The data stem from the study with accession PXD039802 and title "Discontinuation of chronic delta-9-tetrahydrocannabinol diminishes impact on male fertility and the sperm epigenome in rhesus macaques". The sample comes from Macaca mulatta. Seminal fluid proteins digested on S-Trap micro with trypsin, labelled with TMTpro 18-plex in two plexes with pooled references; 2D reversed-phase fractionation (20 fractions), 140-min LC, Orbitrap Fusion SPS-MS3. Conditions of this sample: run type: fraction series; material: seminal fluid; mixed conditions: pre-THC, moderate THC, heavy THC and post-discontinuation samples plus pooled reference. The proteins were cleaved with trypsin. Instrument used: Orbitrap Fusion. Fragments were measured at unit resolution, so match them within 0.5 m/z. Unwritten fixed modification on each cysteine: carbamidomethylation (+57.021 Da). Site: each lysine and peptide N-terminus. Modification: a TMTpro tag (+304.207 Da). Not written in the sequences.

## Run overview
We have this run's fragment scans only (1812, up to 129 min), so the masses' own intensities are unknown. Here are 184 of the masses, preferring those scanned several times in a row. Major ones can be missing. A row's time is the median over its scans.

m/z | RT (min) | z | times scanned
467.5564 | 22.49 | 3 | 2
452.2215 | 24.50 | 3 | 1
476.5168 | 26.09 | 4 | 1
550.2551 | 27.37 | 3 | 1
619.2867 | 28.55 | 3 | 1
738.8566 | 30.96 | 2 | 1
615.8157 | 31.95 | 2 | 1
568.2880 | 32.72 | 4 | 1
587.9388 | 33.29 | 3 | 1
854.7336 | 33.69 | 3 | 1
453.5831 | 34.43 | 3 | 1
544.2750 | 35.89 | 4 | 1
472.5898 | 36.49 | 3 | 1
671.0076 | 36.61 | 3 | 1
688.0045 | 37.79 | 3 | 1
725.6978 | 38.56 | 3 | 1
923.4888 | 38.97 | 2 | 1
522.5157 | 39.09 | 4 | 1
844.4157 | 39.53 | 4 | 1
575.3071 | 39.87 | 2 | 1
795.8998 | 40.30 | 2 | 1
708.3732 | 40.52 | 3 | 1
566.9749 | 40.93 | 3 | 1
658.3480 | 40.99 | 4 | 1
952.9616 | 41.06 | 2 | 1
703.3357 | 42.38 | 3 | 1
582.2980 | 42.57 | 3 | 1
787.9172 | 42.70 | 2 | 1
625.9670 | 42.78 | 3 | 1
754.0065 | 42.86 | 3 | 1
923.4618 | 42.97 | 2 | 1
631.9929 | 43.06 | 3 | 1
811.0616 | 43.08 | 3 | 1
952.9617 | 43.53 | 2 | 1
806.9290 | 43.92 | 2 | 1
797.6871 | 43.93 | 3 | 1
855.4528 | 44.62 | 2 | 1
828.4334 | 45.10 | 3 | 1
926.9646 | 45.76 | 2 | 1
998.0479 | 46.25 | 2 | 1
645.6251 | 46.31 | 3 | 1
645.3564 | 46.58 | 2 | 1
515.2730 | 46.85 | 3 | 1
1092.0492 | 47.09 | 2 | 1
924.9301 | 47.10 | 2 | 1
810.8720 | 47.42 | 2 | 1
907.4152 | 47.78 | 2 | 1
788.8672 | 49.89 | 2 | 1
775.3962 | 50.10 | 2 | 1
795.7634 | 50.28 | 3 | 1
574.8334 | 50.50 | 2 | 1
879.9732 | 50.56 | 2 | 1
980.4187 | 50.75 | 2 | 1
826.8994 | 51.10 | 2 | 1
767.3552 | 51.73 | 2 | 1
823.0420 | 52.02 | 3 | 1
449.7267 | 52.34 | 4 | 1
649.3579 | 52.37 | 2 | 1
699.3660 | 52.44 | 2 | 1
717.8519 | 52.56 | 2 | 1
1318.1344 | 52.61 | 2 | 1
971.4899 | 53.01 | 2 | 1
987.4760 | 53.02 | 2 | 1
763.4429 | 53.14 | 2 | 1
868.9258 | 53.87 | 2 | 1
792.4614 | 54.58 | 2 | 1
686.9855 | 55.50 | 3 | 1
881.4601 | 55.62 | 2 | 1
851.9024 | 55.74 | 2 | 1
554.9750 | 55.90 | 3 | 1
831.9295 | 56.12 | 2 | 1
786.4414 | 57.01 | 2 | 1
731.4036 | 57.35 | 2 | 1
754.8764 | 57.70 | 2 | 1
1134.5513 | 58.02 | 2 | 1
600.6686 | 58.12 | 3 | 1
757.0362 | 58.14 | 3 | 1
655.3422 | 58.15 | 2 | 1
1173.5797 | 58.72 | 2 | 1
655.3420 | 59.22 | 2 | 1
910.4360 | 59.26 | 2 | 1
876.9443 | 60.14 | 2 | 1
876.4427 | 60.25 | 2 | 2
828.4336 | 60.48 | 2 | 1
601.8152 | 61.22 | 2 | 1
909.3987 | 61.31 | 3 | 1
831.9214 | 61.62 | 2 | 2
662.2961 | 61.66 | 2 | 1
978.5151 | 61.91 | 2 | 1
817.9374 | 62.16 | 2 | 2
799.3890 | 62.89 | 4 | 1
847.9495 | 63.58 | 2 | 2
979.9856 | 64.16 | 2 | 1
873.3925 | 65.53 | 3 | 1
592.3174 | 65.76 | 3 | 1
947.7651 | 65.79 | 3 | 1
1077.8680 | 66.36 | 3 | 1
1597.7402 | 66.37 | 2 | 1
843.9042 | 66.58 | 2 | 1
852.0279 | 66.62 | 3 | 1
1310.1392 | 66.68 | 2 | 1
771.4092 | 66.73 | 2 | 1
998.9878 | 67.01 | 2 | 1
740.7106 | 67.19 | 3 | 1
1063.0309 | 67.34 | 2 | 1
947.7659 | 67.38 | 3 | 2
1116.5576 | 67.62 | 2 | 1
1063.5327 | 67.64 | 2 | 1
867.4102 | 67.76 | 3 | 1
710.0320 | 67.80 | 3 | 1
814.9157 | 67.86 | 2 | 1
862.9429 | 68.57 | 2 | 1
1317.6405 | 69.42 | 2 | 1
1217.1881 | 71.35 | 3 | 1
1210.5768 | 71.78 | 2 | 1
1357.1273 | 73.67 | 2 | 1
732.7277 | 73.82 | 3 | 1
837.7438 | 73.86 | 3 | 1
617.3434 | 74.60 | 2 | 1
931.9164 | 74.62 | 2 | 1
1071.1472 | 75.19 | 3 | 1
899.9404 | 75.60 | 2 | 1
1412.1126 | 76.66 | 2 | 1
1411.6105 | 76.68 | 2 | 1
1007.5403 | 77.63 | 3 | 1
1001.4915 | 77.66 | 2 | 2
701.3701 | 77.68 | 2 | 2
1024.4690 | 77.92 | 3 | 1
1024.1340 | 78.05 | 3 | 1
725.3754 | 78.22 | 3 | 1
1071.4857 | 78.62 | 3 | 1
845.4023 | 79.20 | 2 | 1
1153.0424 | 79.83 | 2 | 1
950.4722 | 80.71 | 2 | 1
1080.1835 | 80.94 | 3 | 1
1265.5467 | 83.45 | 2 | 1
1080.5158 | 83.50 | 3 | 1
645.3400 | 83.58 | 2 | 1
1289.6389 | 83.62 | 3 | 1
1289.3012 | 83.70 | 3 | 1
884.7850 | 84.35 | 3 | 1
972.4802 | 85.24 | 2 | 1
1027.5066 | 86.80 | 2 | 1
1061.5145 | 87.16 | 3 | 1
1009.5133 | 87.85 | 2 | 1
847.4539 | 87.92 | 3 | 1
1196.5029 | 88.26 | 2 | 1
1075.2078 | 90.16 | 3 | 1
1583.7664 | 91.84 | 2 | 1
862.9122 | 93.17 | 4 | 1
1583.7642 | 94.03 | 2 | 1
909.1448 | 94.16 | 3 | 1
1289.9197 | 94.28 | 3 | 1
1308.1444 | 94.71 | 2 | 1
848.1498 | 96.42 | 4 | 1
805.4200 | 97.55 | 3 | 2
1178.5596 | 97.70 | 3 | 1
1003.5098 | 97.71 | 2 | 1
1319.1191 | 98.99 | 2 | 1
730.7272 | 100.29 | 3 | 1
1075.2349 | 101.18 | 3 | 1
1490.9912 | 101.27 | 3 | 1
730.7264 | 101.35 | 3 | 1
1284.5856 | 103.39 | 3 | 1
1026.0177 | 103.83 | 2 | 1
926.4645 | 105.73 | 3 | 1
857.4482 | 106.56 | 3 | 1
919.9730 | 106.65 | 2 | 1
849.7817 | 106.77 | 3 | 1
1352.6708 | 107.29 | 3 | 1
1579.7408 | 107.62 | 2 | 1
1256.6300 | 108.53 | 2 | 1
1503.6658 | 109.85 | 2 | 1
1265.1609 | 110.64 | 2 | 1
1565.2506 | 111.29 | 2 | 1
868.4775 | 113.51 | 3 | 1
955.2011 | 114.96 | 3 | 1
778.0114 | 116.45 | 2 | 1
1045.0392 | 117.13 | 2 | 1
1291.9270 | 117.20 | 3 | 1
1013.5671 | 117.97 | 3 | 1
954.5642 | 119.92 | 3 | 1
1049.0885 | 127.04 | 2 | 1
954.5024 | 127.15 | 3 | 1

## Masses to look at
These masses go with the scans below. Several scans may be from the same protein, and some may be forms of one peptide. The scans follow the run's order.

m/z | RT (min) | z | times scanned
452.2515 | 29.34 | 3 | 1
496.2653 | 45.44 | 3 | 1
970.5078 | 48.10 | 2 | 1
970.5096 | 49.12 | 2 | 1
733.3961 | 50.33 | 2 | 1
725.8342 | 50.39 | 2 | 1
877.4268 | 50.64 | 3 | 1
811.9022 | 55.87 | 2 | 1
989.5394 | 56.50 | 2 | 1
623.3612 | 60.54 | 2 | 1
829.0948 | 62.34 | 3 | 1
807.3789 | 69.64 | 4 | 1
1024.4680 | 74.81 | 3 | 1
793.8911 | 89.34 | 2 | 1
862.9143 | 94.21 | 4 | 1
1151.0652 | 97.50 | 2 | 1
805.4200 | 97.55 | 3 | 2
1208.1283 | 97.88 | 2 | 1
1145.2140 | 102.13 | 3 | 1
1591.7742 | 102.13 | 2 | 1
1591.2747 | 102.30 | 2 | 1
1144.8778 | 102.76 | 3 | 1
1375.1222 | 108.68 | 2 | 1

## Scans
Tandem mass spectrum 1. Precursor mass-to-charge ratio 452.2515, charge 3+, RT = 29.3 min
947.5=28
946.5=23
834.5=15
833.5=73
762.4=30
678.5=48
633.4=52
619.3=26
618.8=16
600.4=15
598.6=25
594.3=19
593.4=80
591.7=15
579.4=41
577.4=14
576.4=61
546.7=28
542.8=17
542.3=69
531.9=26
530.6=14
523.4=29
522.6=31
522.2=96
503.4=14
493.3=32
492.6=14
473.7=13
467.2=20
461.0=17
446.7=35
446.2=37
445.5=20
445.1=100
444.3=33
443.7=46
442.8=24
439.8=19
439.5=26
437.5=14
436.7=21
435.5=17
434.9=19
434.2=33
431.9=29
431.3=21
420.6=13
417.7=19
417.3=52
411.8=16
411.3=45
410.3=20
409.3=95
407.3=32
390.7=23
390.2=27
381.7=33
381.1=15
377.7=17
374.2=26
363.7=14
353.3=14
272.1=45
Possible identities:
* SPSGEALHPR (prob. 99%)
Source protein: Alpha-2-HS-glycoprotein (AHSG, F6WRS6)
Assigned peaks: 272.1 [y2]; 409.3 [y3]; 522.2 [y4]; 593.4 [y5]; 390.2 [y7++]; 434.2 [y8++]; 576.4 [b3]; 633.4 [b4]; 762.4 [b5]; 381.7 [b5++]; 833.5 [b6]; 417.3 [b6++]; 946.5 [b7]; 542.3 [b8++]; 410.3 [y3 13C]; 577.4 [b3 13C]; 594.3 [y5 13C]; 834.5 [b6 13C]

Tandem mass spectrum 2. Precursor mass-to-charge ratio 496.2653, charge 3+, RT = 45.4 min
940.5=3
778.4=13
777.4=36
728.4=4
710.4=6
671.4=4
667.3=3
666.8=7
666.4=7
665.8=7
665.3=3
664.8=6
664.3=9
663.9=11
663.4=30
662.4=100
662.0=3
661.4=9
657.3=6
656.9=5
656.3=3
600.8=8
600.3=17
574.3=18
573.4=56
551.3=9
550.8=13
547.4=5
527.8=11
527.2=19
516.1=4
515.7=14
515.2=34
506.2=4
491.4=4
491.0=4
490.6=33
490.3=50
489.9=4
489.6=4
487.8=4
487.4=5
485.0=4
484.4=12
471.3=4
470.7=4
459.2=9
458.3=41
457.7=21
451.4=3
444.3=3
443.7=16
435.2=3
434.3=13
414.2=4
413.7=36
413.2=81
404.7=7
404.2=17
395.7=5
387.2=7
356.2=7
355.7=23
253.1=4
Possible identities:
* EIDDHDAVLR (prob. 99%)
Source protein: Beta-galactoside alpha-2,6-sialyltransferase 1 (ST6GAL1, F6TW24)
Assigned peaks: 387.2 [y3]; 458.3 [y4]; 573.4 [y5]; 710.4 [y6]; 355.7 [y6++]; 413.2 [y7++]; 940.5 [y8]; 470.7 [y8++]; 527.2 [y9++]; 434.3 [b1]; 547.4 [b2]; 662.4 [b3]; 777.4 [b4]; 457.7 [b5++]; 515.2 [b6++]; 550.8 [b7++]; 600.3 [b8++]; 656.9 [b9++]; 404.2 [y7-H2O++]; 490.3 [precursor-H2O+++]; 435.2 [b1 13C]; 459.2 [y4 13C]; 574.3 [y5 13C]; 663.4 [b3 13C]; 778.4 [b4 13C]

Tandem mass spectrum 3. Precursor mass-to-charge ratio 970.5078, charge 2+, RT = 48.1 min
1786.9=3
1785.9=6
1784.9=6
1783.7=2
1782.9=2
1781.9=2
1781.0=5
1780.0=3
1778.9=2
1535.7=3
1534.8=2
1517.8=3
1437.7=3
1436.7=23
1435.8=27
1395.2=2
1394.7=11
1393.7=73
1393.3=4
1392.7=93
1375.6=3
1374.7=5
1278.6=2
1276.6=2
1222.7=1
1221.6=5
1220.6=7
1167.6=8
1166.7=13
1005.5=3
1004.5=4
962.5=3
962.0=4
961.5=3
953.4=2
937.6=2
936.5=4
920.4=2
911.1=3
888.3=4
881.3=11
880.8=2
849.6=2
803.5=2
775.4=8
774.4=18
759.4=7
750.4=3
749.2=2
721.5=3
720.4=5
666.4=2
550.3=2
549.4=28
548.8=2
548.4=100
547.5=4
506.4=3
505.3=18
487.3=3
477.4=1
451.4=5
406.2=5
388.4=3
Possible identities:
* TVPGDTESEGDPK (prob. 99%)
Source protein: ADAM metallopeptidase domain 7 (ADAM7, A0A5K1VF20)
Assigned peaks: 451.4 [y1]; 548.4 [y2]; 720.4 [y4]; 849.6 [y5]; 936.5 [y6]; 1166.7 [y8]; 1435.8 [y11]; 1534.8 [y12]; 406.2 [b1]; 505.3 [b2]; 774.4 [b5]; 1004.5 [b7]; 1220.6 [b9]; 1392.7 [b11]; 1517.8 [y12-NH3]; 487.3 [b2-H2O]; 1374.7 [b11-H2O]; 477.4 [a2]; 961.5 [precursor-H2O++]; 506.4 [b2 13C]; 721.5 [y4 13C]; 775.4 [b5 13C]; 937.6 [y6 13C]; 1005.5 [b7 13C]; 1167.6 [y8 13C]; 1221.6 [b9 13C]; 1375.6 [b11-H2O 13C]; 1436.7 [y11 13C]

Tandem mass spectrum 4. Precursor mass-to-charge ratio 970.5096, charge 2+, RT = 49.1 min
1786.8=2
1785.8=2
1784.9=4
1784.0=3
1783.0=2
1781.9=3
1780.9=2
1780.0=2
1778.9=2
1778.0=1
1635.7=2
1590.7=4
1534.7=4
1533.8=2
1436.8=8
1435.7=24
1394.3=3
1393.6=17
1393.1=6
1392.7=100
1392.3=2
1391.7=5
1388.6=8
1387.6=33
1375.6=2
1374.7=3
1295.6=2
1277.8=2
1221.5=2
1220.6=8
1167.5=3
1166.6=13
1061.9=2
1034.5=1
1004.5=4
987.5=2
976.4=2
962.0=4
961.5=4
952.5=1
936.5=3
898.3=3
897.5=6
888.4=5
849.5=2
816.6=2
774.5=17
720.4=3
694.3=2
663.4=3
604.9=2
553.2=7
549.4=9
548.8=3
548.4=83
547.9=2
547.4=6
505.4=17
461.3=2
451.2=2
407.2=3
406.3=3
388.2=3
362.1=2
The same precursor as scan 3. Recurring here: scan 3's y1, y2, y4, y5, y6, y8, y11 and y12.
Possible identities:
* TVPGDTESEGDPK (prob. 99%)
Source protein: ADAM metallopeptidase domain 7 (ADAM7, A0A5K1VF20)
Assigned peaks: 451.2 [y1]; 548.4 [y2]; 663.4 [y3]; 720.4 [y4]; 849.5 [y5]; 936.5 [y6]; 1166.6 [y8]; 1435.7 [y11]; 1534.7 [y12]; 406.3 [b1]; 505.4 [b2]; 774.5 [b5]; 1004.5 [b7]; 1220.6 [b9]; 1392.7 [b11]; 1374.7 [b11-H2O]; 961.5 [precursor-H2O++]; 1167.5 [y8 13C]; 1221.5 [b9 13C]; 1436.8 [y11 13C]

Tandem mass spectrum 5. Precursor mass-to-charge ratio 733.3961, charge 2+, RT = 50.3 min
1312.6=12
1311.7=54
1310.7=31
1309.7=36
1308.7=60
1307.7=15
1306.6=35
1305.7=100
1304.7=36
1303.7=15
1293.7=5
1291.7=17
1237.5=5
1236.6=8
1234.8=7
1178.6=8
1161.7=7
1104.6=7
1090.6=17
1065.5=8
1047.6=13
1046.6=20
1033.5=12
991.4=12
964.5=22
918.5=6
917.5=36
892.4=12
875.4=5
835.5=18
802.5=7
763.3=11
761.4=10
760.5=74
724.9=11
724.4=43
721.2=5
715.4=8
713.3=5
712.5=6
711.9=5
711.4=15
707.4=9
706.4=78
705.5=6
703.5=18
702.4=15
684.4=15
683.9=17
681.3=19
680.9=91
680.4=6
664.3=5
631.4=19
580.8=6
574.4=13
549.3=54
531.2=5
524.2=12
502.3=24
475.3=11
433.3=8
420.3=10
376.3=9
Possible identities:
* GAGTDEETLIR (prob. 99%)
Source protein: Annexin (ANXA13, A0A5F7ZE55)
Assigned peaks: 502.3 [y4]; 631.4 [y5]; 760.5 [y6]; 875.4 [y7]; 1033.5 [y9]; 1104.6 [y10]; 433.3 [b2]; 706.4 [b5]; 835.5 [b6]; 964.5 [b7]; 1065.5 [b8]; 1178.6 [b9]; 1291.7 [b10]; 724.4 [precursor-H2O++]; 707.4 [b5 13C]; 761.4 [y6 13C]

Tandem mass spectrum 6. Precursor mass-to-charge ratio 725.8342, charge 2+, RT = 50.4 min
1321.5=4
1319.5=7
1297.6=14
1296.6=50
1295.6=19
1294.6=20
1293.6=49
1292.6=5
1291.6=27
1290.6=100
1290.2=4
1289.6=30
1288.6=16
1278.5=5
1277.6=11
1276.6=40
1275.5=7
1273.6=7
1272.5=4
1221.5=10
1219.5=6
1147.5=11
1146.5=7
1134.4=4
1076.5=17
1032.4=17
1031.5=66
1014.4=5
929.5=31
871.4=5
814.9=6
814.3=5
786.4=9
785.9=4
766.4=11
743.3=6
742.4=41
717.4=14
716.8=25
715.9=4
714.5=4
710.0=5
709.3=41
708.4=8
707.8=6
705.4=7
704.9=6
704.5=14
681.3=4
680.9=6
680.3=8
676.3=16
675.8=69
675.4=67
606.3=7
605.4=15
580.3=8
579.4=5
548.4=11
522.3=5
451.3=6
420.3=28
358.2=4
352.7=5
Possible identities:
* DCEGYFAER (prob. 99%)
Source protein: Annexin (ANXA13, A0A5F7ZE55)
Assigned peaks: 522.3 [y4]; 742.4 [y6]; 871.4 [y7]; 1031.5 [y8]; 420.3 [b1]; 580.3 [b2]; 709.3 [b3]; 766.4 [b4]; 929.5 [b5]; 1076.5 [b6]; 1147.5 [b7]; 1276.6 [b8]; 358.2 [y3-NH3]; 1014.4 [y8-NH3]; 716.8 [precursor-H2O++]; 743.3 [y6 13C]; 1032.4 [y8 13C]; 1277.6 [b8 13C]

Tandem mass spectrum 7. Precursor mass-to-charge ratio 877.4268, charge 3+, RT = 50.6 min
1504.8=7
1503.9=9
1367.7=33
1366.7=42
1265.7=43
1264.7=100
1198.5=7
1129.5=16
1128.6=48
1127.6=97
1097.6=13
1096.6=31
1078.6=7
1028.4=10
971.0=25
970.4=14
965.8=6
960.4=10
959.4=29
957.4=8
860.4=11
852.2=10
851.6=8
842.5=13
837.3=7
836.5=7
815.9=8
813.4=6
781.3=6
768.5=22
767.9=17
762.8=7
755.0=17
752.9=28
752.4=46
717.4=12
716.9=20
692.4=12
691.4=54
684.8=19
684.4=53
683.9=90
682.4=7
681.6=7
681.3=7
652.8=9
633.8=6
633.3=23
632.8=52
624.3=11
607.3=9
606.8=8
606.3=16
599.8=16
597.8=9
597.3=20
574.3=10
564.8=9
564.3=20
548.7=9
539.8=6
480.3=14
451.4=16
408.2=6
Possible identities:
* EQEPPPNPAPAAPAPGEDDPSSR (prob. 90%)
Source protein: alpha-1,2-Mannosidase (MAN1C1, A0A5K1V073)
Assigned peaks: 959.4 [y9]; 480.3 [y9++]; 1127.6 [y11]; 564.3 [y11++]; 1198.5 [y12]; 599.8 [y12++]; 1366.7 [y14]; 683.9 [y14++]; 767.9 [y16++]; 971.0 [y20++]; 691.4 [b3]; 1096.6 [b7]; 597.3 [b8++]; 1264.7 [b9]; 632.8 [b9++]; 716.9 [b11++]; 1503.9 [b12]; 752.4 [b12++]; 836.5 [b14++]; 815.9 [y17-H2O++]; 1078.6 [b7-H2O]; 692.4 [b3 13C]; 960.4 [y9 13C]; 1097.6 [b7 13C]; 1128.6 [y11 13C]; 1265.7 [b9 13C]; 1367.7 [y14 13C]; 1504.8 [b12 13C]

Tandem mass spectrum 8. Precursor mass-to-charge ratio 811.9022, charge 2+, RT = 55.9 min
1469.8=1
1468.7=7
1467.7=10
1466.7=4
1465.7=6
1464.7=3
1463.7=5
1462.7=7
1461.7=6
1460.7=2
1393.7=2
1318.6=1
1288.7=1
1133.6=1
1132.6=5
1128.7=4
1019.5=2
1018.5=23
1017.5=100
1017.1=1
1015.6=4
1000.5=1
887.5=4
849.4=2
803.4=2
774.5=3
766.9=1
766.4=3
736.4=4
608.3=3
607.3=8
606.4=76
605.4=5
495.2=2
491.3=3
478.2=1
Possible identities:
* GEDPALQICCR (prob. 99%)
Source protein: Arylsulfatase A (ARSA, A0A5F7ZYP7)
Assigned peaks: 495.2 [y3]; 608.3 [y4]; 736.4 [y5]; 849.4 [y6]; 1017.5 [y8]; 1132.6 [y9]; 491.3 [b2]; 606.4 [b3]; 774.5 [b5]; 887.5 [b6]; 1015.6 [b7]; 1128.7 [b8]; 1288.7 [b9]; 478.2 [y3-NH3]; 1000.5 [y8-NH3]; 607.3 [b3 13C]; 1018.5 [y8 13C]; 1133.6 [y9 13C]

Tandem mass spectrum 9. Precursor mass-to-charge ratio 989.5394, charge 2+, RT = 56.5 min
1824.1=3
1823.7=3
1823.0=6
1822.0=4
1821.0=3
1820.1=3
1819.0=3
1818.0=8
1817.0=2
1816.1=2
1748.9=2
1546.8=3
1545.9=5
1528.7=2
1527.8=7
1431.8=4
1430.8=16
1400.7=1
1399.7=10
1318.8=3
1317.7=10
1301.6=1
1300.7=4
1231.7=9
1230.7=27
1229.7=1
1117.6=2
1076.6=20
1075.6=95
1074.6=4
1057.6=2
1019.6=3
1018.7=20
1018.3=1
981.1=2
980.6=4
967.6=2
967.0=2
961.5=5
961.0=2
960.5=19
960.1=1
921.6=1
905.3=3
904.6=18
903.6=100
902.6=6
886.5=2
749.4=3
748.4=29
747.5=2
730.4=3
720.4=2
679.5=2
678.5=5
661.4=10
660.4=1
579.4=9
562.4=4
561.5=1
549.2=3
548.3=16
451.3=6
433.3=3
Possible identities:
* QDLSPDDPQVQK (prob. 99%)
Source protein: Cystatin E/M (CST6, A0A5F8AIP9)
Assigned peaks: 451.3 [y1]; 579.4 [y2]; 678.5 [y3]; 903.6 [y5]; 1018.7 [y6]; 1230.7 [y8]; 1317.7 [y9]; 1430.8 [y10]; 1545.9 [y11]; 548.3 [b2]; 661.4 [b3]; 748.4 [b4]; 960.5 [b6]; 1075.6 [b7]; 1399.7 [b10]; 1527.8 [b11]; 562.4 [y2-NH3]; 886.5 [y5-NH3]; 730.4 [b4-H2O]; 1057.6 [b7-H2O]; 720.4 [a4]; 980.6 [precursor-H2O++]; 549.2 [b2 13C]; 679.5 [y3 13C]; 749.4 [b4 13C]; 904.6 [y5 13C]; 1019.6 [y6 13C]; 1076.6 [b7 13C]; 1231.7 [y8 13C]; 1318.8 [y9 13C]; 1400.7 [b10 13C]; 1431.8 [y10 13C]; 1546.8 [y11 13C]

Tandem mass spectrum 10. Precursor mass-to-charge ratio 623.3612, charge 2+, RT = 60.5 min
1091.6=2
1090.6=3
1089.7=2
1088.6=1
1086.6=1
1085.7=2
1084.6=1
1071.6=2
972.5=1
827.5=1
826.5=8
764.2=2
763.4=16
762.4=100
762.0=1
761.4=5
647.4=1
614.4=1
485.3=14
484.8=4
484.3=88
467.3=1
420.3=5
Possible identities:
* DGGIDPLVR (prob. 99%)
Source protein: Lactoperoxidase (EGK_08576, G7NHR9)
Assigned peaks: 484.3 [y4]; 826.5 [y8]; 420.3 [b1]; 647.4 [b4]; 762.4 [b5]; 972.5 [b7]; 1071.6 [b8]; 763.4 [b5 13C]; 827.5 [y8 13C]

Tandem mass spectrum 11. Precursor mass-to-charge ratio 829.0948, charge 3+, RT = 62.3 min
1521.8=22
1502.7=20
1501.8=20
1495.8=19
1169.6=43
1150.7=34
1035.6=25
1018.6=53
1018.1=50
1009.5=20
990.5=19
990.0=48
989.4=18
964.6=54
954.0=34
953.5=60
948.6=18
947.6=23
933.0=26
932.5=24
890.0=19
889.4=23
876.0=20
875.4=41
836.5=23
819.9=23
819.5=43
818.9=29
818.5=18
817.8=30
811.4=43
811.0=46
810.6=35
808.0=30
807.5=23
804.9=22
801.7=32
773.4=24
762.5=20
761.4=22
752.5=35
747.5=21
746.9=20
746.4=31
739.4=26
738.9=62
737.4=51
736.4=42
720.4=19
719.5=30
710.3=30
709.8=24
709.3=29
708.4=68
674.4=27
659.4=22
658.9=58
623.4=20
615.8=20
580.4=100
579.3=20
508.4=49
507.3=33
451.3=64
Possible identities:
* EREDEIATVECINNGK (prob. 90%)
Source protein: 4-trimethylaminobutyraldehyde dehydrogenase (ALDH9A1, G7MF77)
Assigned peaks: 451.3 [y1]; 508.4 [y2]; 736.4 [y4]; 1009.5 [y6]; 719.5 [b3]; 674.4 [b9++]; 738.9 [b10++]; 875.4 [b12++]; 932.5 [b13++]; 989.4 [b14++]; 1018.1 [b15++]; 615.8 [b8-H2O++]

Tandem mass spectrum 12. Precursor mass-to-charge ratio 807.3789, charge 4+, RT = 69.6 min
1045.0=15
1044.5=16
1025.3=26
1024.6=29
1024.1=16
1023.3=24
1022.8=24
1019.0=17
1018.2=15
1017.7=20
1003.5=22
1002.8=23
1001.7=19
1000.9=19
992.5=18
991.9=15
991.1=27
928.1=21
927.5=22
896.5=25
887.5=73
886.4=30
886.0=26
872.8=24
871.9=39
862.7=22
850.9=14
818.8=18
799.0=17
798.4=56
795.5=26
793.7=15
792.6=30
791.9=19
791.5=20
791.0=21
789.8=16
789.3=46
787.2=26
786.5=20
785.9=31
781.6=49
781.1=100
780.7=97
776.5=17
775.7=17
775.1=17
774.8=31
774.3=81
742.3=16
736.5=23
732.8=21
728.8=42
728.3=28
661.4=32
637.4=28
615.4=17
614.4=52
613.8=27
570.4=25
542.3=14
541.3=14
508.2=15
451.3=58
Possible identities:
* RDQCSELFDDEATESHDICYK (prob. 99%)
Source protein: ADAM metallopeptidase domain 7 (ADAM7, A0A5K1VF20)
Assigned peaks: 451.3 [y1]; 614.4 [y2]; 774.3 [y3]; 887.5 [y4]; 1017.7 [y14++]; 728.3 [b9++]; 785.9 [b10++]; 886.0 [b12++]; 1000.9 [b14++]; 1044.5 [b15++]; 780.7 [b17+++]; 871.9 [b19+++]; 615.4 [y2 13C]

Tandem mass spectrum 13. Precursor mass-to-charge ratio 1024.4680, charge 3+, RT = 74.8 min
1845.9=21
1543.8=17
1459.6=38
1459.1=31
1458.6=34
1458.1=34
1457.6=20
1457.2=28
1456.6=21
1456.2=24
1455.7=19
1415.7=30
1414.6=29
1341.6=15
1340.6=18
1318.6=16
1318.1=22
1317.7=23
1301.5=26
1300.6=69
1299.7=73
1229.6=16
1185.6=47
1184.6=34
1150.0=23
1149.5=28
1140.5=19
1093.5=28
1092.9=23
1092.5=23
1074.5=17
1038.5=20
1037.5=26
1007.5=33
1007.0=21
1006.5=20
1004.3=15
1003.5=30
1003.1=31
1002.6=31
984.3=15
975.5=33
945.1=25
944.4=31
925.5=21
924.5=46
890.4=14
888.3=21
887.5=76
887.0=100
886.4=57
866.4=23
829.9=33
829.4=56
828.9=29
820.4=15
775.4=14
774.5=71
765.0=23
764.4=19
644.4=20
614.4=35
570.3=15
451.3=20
Possible identities:
* DQCSELFDDEATESHDICYK at M+1 (prob. 30%)
* none of these (prob. 70%)
Source protein: ADAM metallopeptidase domain 7 (ADAM7, A0A5K1VF20), if the peptide is right
Assigned peaks: 451.3 [y1]; 614.4 [y2]; 774.5 [y3]; 887.5 [y4]; 1002.6 [y5]; 570.3 [y6++]; 1456.6 [y9]; 764.4 [y10++]; 828.9 [y11++]; 886.4 [y12++]; 1074.5 [y15++]; 924.5 [b5]; 1037.5 [b6]; 1184.6 [b7]; 1299.7 [b8]; 1414.6 [b9]; 1543.8 [b10]; 1092.9 [b16++]; 1149.5 [b17++]; 775.4 [y3 13C]; 888.3 [y4 13C]; 925.5 [b5 13C]; 1038.5 [b6 13C]; 1300.6 [b8 13C]; 1415.7 [b9 13C]

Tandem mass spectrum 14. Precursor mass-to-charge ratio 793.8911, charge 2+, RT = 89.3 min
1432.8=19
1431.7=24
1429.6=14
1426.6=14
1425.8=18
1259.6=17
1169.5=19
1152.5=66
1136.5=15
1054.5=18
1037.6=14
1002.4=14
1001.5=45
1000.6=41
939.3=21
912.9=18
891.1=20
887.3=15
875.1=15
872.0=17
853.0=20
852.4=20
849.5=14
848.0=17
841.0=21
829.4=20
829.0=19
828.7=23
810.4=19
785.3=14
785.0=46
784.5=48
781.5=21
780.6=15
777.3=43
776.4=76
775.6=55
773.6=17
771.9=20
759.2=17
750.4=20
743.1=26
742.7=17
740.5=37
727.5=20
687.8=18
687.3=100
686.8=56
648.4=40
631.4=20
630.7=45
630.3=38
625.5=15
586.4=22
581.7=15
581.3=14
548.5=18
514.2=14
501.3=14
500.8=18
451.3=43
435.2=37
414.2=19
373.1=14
Possible identities:
* LDDEFLDMER (prob. 98%)
Source protein: SH3 domain containing GRB2 like 3, endophilin A3 (SH3GL3, A0A5F7ZHJ2)
Assigned peaks: 435.2 [y3]; 810.4 [y6]; 939.3 [y7]; 1054.5 [y8]; 1169.5 [y9]; 648.4 [b3]; 1037.6 [b6]; 1152.5 [b7]; 630.3 [b3-H2O]; 784.5 [precursor-H2O++]

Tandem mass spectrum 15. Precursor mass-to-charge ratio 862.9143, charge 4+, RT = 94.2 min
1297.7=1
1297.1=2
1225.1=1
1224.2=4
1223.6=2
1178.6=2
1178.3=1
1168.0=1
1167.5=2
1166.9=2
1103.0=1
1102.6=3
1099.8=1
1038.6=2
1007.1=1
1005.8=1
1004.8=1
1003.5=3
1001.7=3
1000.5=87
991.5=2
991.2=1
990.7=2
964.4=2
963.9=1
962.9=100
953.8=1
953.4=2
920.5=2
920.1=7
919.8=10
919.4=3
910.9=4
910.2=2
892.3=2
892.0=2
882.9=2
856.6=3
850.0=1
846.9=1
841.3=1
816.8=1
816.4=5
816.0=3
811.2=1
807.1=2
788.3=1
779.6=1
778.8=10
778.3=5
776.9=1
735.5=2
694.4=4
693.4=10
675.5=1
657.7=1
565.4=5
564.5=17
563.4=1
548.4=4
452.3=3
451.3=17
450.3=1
Possible identities:
* DIGHTHDDDIEETYEEELM[Oxidation]YEIK (prob. 99%)
Source protein: ADAM metallopeptidase domain 7 (ADAM7, A0A5K1VF20)
Assigned peaks: 451.3 [y1]; 564.5 [y2]; 693.4 [y3]; 856.6 [y4]; 1003.5 [y5]; 1102.6 [b16++]; 778.8 [b17+++]; 919.8 [b20+++]; 962.9 [b21+++]; 1000.5 [b22+++]; 882.9 [b13-H2O++]; 452.3 [y1 13C]; 565.4 [y2 13C]; 694.4 [y3 13C]

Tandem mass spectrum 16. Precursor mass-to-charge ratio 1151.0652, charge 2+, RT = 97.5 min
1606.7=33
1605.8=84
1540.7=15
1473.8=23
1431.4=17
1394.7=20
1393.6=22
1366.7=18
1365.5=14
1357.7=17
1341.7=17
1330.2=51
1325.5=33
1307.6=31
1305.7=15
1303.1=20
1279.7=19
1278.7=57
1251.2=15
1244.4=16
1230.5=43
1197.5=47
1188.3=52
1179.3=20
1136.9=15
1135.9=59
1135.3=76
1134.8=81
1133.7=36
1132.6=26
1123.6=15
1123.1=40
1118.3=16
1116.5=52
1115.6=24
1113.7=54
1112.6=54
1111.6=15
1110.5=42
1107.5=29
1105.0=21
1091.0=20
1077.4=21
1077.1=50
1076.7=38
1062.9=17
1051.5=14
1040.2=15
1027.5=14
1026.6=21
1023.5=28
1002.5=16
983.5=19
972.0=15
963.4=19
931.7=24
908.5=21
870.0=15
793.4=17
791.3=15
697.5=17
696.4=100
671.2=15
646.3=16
Possible identities:
* LYDPDDGFITVDENDIR (prob. 90%)
Source protein: ATP-binding cassette sub-family B member 5 (ABCB5, F7CIT5)
Assigned peaks: 646.3 [y5]; 1278.7 [y11]; 1393.6 [y12]; 1605.8 [y14]; 696.4 [b3]; 793.4 [b4]; 908.5 [b5]; 1023.5 [b6]; 1540.7 [b11]; 697.5 [b3 13C]; 1279.7 [y11 13C]; 1394.7 [y12 13C]; 1606.7 [y14 13C]

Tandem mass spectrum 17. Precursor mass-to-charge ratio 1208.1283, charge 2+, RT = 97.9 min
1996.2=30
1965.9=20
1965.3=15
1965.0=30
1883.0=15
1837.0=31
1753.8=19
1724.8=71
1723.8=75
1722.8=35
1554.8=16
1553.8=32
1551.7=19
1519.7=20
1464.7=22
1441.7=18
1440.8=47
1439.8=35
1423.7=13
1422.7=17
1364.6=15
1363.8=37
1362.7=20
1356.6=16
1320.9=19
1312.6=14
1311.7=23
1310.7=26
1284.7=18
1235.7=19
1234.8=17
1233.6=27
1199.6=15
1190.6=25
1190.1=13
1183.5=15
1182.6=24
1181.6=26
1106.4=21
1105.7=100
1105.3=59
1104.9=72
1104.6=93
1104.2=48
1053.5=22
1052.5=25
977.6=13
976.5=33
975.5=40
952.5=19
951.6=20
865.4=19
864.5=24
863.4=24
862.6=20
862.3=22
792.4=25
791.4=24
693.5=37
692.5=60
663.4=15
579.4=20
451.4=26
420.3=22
Possible identities:
* DIEEAIEEETSGDLQK at M+1 (prob. 95%)
* DIEEAIEEETSGDLQ[Deamidated]K (prob. 5%)
Source protein: Annexin (ANXA13, A0A5F7ZE55)
Assigned peaks, taking the likeliest candidate: 451.4 [y1]; 579.4 [y2]; 692.5 [y3]; 864.5 [y5]; 951.6 [y6]; 1052.5 [y7]; 1181.6 [y8]; 1310.7 [y9]; 1439.8 [y10]; 420.3 [b1]; 791.4 [b4]; 862.6 [b5]; 975.5 [b6]; 1104.6 [b7]; 1233.6 [b8]; 1362.7 [b9]; 1722.8 [b13]; 1422.7 [y10-NH3]; 1182.6 [y8 13C]; 1234.8 [b8 13C]; 1311.7 [y9 13C]; 1423.7 [y10-NH3 13C]

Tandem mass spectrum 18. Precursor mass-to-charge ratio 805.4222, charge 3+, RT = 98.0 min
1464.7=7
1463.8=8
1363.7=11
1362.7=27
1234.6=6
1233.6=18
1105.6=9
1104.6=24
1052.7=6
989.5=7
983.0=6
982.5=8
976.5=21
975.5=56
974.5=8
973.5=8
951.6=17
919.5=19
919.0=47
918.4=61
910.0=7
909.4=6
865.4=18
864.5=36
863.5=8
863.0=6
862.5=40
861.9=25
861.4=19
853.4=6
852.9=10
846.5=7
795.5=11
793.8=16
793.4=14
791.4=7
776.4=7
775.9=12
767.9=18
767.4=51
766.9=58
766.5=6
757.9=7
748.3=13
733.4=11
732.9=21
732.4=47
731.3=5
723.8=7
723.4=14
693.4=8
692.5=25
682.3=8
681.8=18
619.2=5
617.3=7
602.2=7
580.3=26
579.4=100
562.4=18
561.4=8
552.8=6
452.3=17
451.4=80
Possible identities:
* DIEEAIEEETSGDLQK (prob. 99%)
Source protein: Annexin (ANXA13, A0A5F7ZE55)
Assigned peaks: 451.4 [y1]; 579.4 [y2]; 692.5 [y3]; 864.5 [y5]; 951.6 [y6]; 1052.7 [y7]; 791.4 [b4]; 862.5 [b5]; 975.5 [b6]; 1104.6 [b7]; 552.8 [b7++]; 1233.6 [b8]; 617.3 [b8++]; 1362.7 [b9]; 681.8 [b9++]; 1463.8 [b10]; 732.4 [b10++]; 775.9 [b11++]; 861.9 [b13++]; 918.4 [b14++]; 982.5 [b15++]; 561.4 [y2-H2O]; 562.4 [y2-NH3]; 846.5 [y5-H2O]; 723.4 [b10-H2O++]; 766.9 [b11-H2O++]; 795.5 [b12-H2O++]; 852.9 [b13-H2O++]; 909.4 [b14-H2O++]; 973.5 [b15-H2O++]; 452.3 [y1 13C]; 580.3 [y2 13C]; 693.4 [y3 13C]; 865.4 [y5 13C]; 976.5 [b6 13C]; 1105.6 [b7 13C]; 1234.6 [b8 13C]; 1363.7 [b9 13C]; 1464.7 [b10 13C]

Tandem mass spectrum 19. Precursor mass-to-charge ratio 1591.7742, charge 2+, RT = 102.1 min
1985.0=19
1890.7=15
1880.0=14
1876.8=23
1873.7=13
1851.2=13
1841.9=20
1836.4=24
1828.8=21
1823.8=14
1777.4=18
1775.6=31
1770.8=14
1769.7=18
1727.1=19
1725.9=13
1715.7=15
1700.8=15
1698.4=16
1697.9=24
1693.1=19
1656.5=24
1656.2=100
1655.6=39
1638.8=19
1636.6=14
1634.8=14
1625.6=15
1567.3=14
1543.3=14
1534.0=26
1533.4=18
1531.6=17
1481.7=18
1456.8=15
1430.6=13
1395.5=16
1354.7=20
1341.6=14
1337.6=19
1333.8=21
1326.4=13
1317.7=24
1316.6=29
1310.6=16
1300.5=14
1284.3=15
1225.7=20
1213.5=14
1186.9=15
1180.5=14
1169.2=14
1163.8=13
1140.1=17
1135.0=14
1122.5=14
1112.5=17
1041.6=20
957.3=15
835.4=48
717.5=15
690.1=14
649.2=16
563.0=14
Possible identities:
* EEFASTCPDDEEIELAYEQVAK at M+1 (prob. 80%)
* none of these (prob. 20%)
Source protein: Chloride intracellular channel protein (CLIC1, H9EMZ8), if the peptide is right
Assigned peaks: 1041.6 [y6]; 1112.5 [y7]; 1225.7 [y8]; 1354.7 [y9]; 1725.9 [y12]; 1341.6 [b9]; 1456.8 [b10]

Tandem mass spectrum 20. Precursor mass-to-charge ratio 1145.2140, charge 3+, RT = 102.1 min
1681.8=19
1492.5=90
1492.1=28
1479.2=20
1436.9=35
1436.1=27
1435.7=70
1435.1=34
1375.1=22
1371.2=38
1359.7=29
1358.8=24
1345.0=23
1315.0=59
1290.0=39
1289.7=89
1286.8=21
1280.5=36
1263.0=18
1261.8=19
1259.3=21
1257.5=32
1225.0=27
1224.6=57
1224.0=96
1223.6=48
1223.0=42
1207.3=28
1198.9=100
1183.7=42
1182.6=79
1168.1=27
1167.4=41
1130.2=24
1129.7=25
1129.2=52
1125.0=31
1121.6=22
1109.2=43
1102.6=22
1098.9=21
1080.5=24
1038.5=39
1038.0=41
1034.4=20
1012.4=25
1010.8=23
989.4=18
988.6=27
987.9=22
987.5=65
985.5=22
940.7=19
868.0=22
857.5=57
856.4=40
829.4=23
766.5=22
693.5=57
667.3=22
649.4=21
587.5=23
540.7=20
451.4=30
Possible identities:
* DIGHTHDDDIEETYEEELMYEIK at M+1 (prob. 99%)
Source protein: ADAM metallopeptidase domain 7 (ADAM7, A0A5K1VF20)
Assigned peaks: 451.4 [y1]; 693.5 [y3]; 856.4 [y4]; 987.5 [y5]; 1358.8 [y8]; 940.7 [y12++]; 1080.5 [b7]; 540.7 [b7++]; 1681.8 [b12]; 649.4 [b14+++]; 1038.0 [b15++]; 1102.6 [b16++]; 1167.4 [b17++]; 1224.0 [b18++]; 1435.1 [b21++]; 1492.1 [b22++]; 1168.1 [y16-H2O++]

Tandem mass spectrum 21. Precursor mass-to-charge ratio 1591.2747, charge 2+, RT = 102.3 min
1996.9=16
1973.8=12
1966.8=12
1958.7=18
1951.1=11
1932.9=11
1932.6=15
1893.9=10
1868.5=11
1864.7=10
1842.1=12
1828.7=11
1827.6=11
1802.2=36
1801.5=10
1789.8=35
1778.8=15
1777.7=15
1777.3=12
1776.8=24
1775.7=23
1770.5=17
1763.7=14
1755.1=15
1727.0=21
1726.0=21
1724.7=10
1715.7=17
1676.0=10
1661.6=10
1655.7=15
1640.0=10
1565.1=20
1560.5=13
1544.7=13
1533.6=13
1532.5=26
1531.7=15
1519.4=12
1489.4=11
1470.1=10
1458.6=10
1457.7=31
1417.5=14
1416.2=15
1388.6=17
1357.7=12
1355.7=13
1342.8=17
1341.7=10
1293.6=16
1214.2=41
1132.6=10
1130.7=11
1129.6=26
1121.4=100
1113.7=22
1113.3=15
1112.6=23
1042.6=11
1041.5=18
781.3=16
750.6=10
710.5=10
Possible identities:
* EEFASTCPDDEEIELAYEQVAK (prob. 90%)
Source protein: Chloride intracellular channel protein (CLIC1, H9EMZ8)
Assigned peaks: 1041.5 [y6]; 1112.6 [y7]; 1726.0 [y12]; 710.5 [b3]; 781.3 [b4]; 1129.6 [b7]; 1341.7 [b9]; 1827.6 [b13]; 1042.6 [y6 13C]; 1130.7 [b7 13C]; 1727.0 [y12 13C]; 1828.7 [b13 13C]

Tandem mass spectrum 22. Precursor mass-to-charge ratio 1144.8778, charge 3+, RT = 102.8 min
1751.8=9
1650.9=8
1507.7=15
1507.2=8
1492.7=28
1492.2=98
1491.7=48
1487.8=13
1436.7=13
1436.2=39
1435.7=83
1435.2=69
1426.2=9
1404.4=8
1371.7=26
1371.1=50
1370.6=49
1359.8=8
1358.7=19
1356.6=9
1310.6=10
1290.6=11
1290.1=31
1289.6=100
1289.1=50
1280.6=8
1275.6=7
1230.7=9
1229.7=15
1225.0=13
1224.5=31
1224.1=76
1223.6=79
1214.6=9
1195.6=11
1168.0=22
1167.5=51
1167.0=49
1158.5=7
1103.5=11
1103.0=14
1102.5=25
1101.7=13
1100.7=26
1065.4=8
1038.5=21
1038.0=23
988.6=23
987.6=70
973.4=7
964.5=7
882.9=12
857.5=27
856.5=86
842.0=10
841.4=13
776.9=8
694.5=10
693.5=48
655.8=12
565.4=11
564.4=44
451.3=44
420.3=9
Compared with scan 15, this peptide measures about 16.02 Da lighter. Shared peaks include scan 15's b16++, y1, y2, y3 and y4. Moved by the same mass: that scan's y5 to 987.6.
Possible identities:
* DIGHTHDDDIEETYEEELMYEIK (prob. 99%)
Source protein: ADAM metallopeptidase domain 7 (ADAM7, A0A5K1VF20)
Assigned peaks: 451.3 [y1]; 564.4 [y2]; 693.5 [y3]; 856.5 [y4]; 987.6 [y5]; 1100.7 [y6]; 1229.7 [y7]; 1358.7 [y8]; 1487.8 [y9]; 1650.9 [y10]; 1751.8 [y11]; 1507.2 [y22++]; 420.3 [b1]; 1195.6 [b8]; 1310.6 [b9]; 655.8 [b9++]; 776.9 [b11++]; 841.4 [b12++]; 973.4 [b14++]; 1038.0 [b15++]; 1102.5 [b16++]; 1167.0 [b17++]; 1223.6 [b18++]; 1289.1 [b19++]; 1370.6 [b20++]; 1435.2 [b21++]; 1491.7 [b22++]; 882.9 [b13-H2O++]; 964.5 [b14-H2O++]; 1214.6 [b18-H2O++]; 1426.2 [b21-H2O++]; 565.4 [y2 13C]; 694.5 [y3 13C]; 857.5 [y4 13C]; 988.6 [y5 13C]; 1101.7 [y6 13C]; 1230.7 [y7 13C]; 1359.8 [y8 13C]

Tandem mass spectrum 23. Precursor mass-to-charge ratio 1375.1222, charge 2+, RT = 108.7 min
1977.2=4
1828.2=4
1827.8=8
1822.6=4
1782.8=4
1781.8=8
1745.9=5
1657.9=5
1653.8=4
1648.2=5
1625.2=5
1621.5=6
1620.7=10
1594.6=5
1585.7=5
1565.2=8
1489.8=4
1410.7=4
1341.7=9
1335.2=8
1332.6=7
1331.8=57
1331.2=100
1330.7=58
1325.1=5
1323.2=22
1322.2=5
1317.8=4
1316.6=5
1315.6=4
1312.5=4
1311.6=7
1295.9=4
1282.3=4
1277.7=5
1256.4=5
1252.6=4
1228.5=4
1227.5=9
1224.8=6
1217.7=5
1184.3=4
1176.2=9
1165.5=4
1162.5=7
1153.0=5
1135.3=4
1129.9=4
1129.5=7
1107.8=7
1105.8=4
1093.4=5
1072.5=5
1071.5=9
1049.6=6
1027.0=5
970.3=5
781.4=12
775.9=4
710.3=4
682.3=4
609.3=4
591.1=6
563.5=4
Against scan 21, this peptide measures about 432.30 Da lighter. Shared peaks include that scan's b3, b4, b7, b9 and b13. Moved by the same mass: scan 21's y6 to 609.3 (y5 here).
Possible identities:
* EEFASTCPDDEEIELAYEQVA (prob. 90%)
Source protein: Chloride intracellular channel protein (CLIC1, H9EMZ8)
Assigned peaks: 609.3 [y5]; 1620.7 [y14]; 563.5 [b2]; 710.3 [b3]; 781.4 [b4]; 1129.5 [b7]; 1341.7 [b9]; 1585.7 [b11]; 1827.8 [b13]; 1621.5 [y14 13C]

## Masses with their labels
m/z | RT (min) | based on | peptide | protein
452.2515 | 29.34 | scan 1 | SPSGEALHPR | AHSG
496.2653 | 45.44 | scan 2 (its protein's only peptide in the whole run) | EIDDHDAVLR | ST6GAL1 (rests on one peptide)
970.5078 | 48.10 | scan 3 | TVPGDTESEGDPK | ADAM7
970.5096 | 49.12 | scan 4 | TVPGDTESEGDPK | ADAM7
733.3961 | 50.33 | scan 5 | GAGTDEETLIR | ANXA13
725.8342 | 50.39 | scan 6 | DCEGYFAER | ANXA13
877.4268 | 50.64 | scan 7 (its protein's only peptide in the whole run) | EQEPPPNPAPAAPAPGEDDPSSR | MAN1C1 (rests on one peptide)
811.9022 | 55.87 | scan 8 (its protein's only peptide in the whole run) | GEDPALQICCR | ARSA (rests on one peptide)
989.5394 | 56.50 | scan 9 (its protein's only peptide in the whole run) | QDLSPDDPQVQK | CST6 (rests on one peptide)
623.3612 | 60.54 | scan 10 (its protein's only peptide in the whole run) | DGGIDPLVR | Lactoperoxidase (G7NHR9) (rests on one peptide)
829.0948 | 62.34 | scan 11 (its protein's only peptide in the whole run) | EREDEIATVECINNGK | ALDH9A1 (rests on one peptide)
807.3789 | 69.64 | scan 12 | RDQCSELFDDEATESHDICYK | ADAM7
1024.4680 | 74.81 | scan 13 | DQCSELFDDEATESHDICYK at M+1 (only a guess) | ADAM7, if the peptide is right
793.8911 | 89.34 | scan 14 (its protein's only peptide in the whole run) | LDDEFLDMER | SH3GL3 (rests on one peptide)
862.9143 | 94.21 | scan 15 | DIGHTHDDDIEETYEEELM[Oxidation]YEIK | ADAM7
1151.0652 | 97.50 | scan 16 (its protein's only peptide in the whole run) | LYDPDDGFITVDENDIR | ABCB5 (rests on one peptide)
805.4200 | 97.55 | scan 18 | DIEEAIEEETSGDLQK | ANXA13
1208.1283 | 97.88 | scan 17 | DIEEAIEEETSGDLQK at M+1 | ANXA13
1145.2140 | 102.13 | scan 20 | DIGHTHDDDIEETYEEELMYEIK at M+1 | ADAM7
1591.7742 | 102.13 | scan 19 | EEFASTCPDDEEIELAYEQVAK at M+1 (uncertain) | CLIC1, if the peptide is right
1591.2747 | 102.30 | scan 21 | EEFASTCPDDEEIELAYEQVAK | CLIC1
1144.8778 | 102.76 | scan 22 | DIGHTHDDDIEETYEEELMYEIK | ADAM7
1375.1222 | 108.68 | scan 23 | EEFASTCPDDEEIELAYEQVA | CLIC1

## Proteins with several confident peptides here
- Scans 3, 4, 12, 15, 20 and 22: 3 peptides of ADAM metallopeptidase domain 7 (ADAM7, A0A5K1VF20). These scans cover residues 42-64, 179-191 and 508-528 of its 776 residues. Scan 13 may belong here too.
- Scans 5, 6, 17 and 18: 3 peptides of Annexin (ANXA13, A0A5F7ZE55). These scans cover residues 260-275, 286-294 and 301-311 of its 357 residues.
- Scans 21 and 23: 2 peptides of Chloride intracellular channel protein (CLIC1, H9EMZ8). These scans cover residues 217-238 of its 241 residues. Scan 19 may belong here too.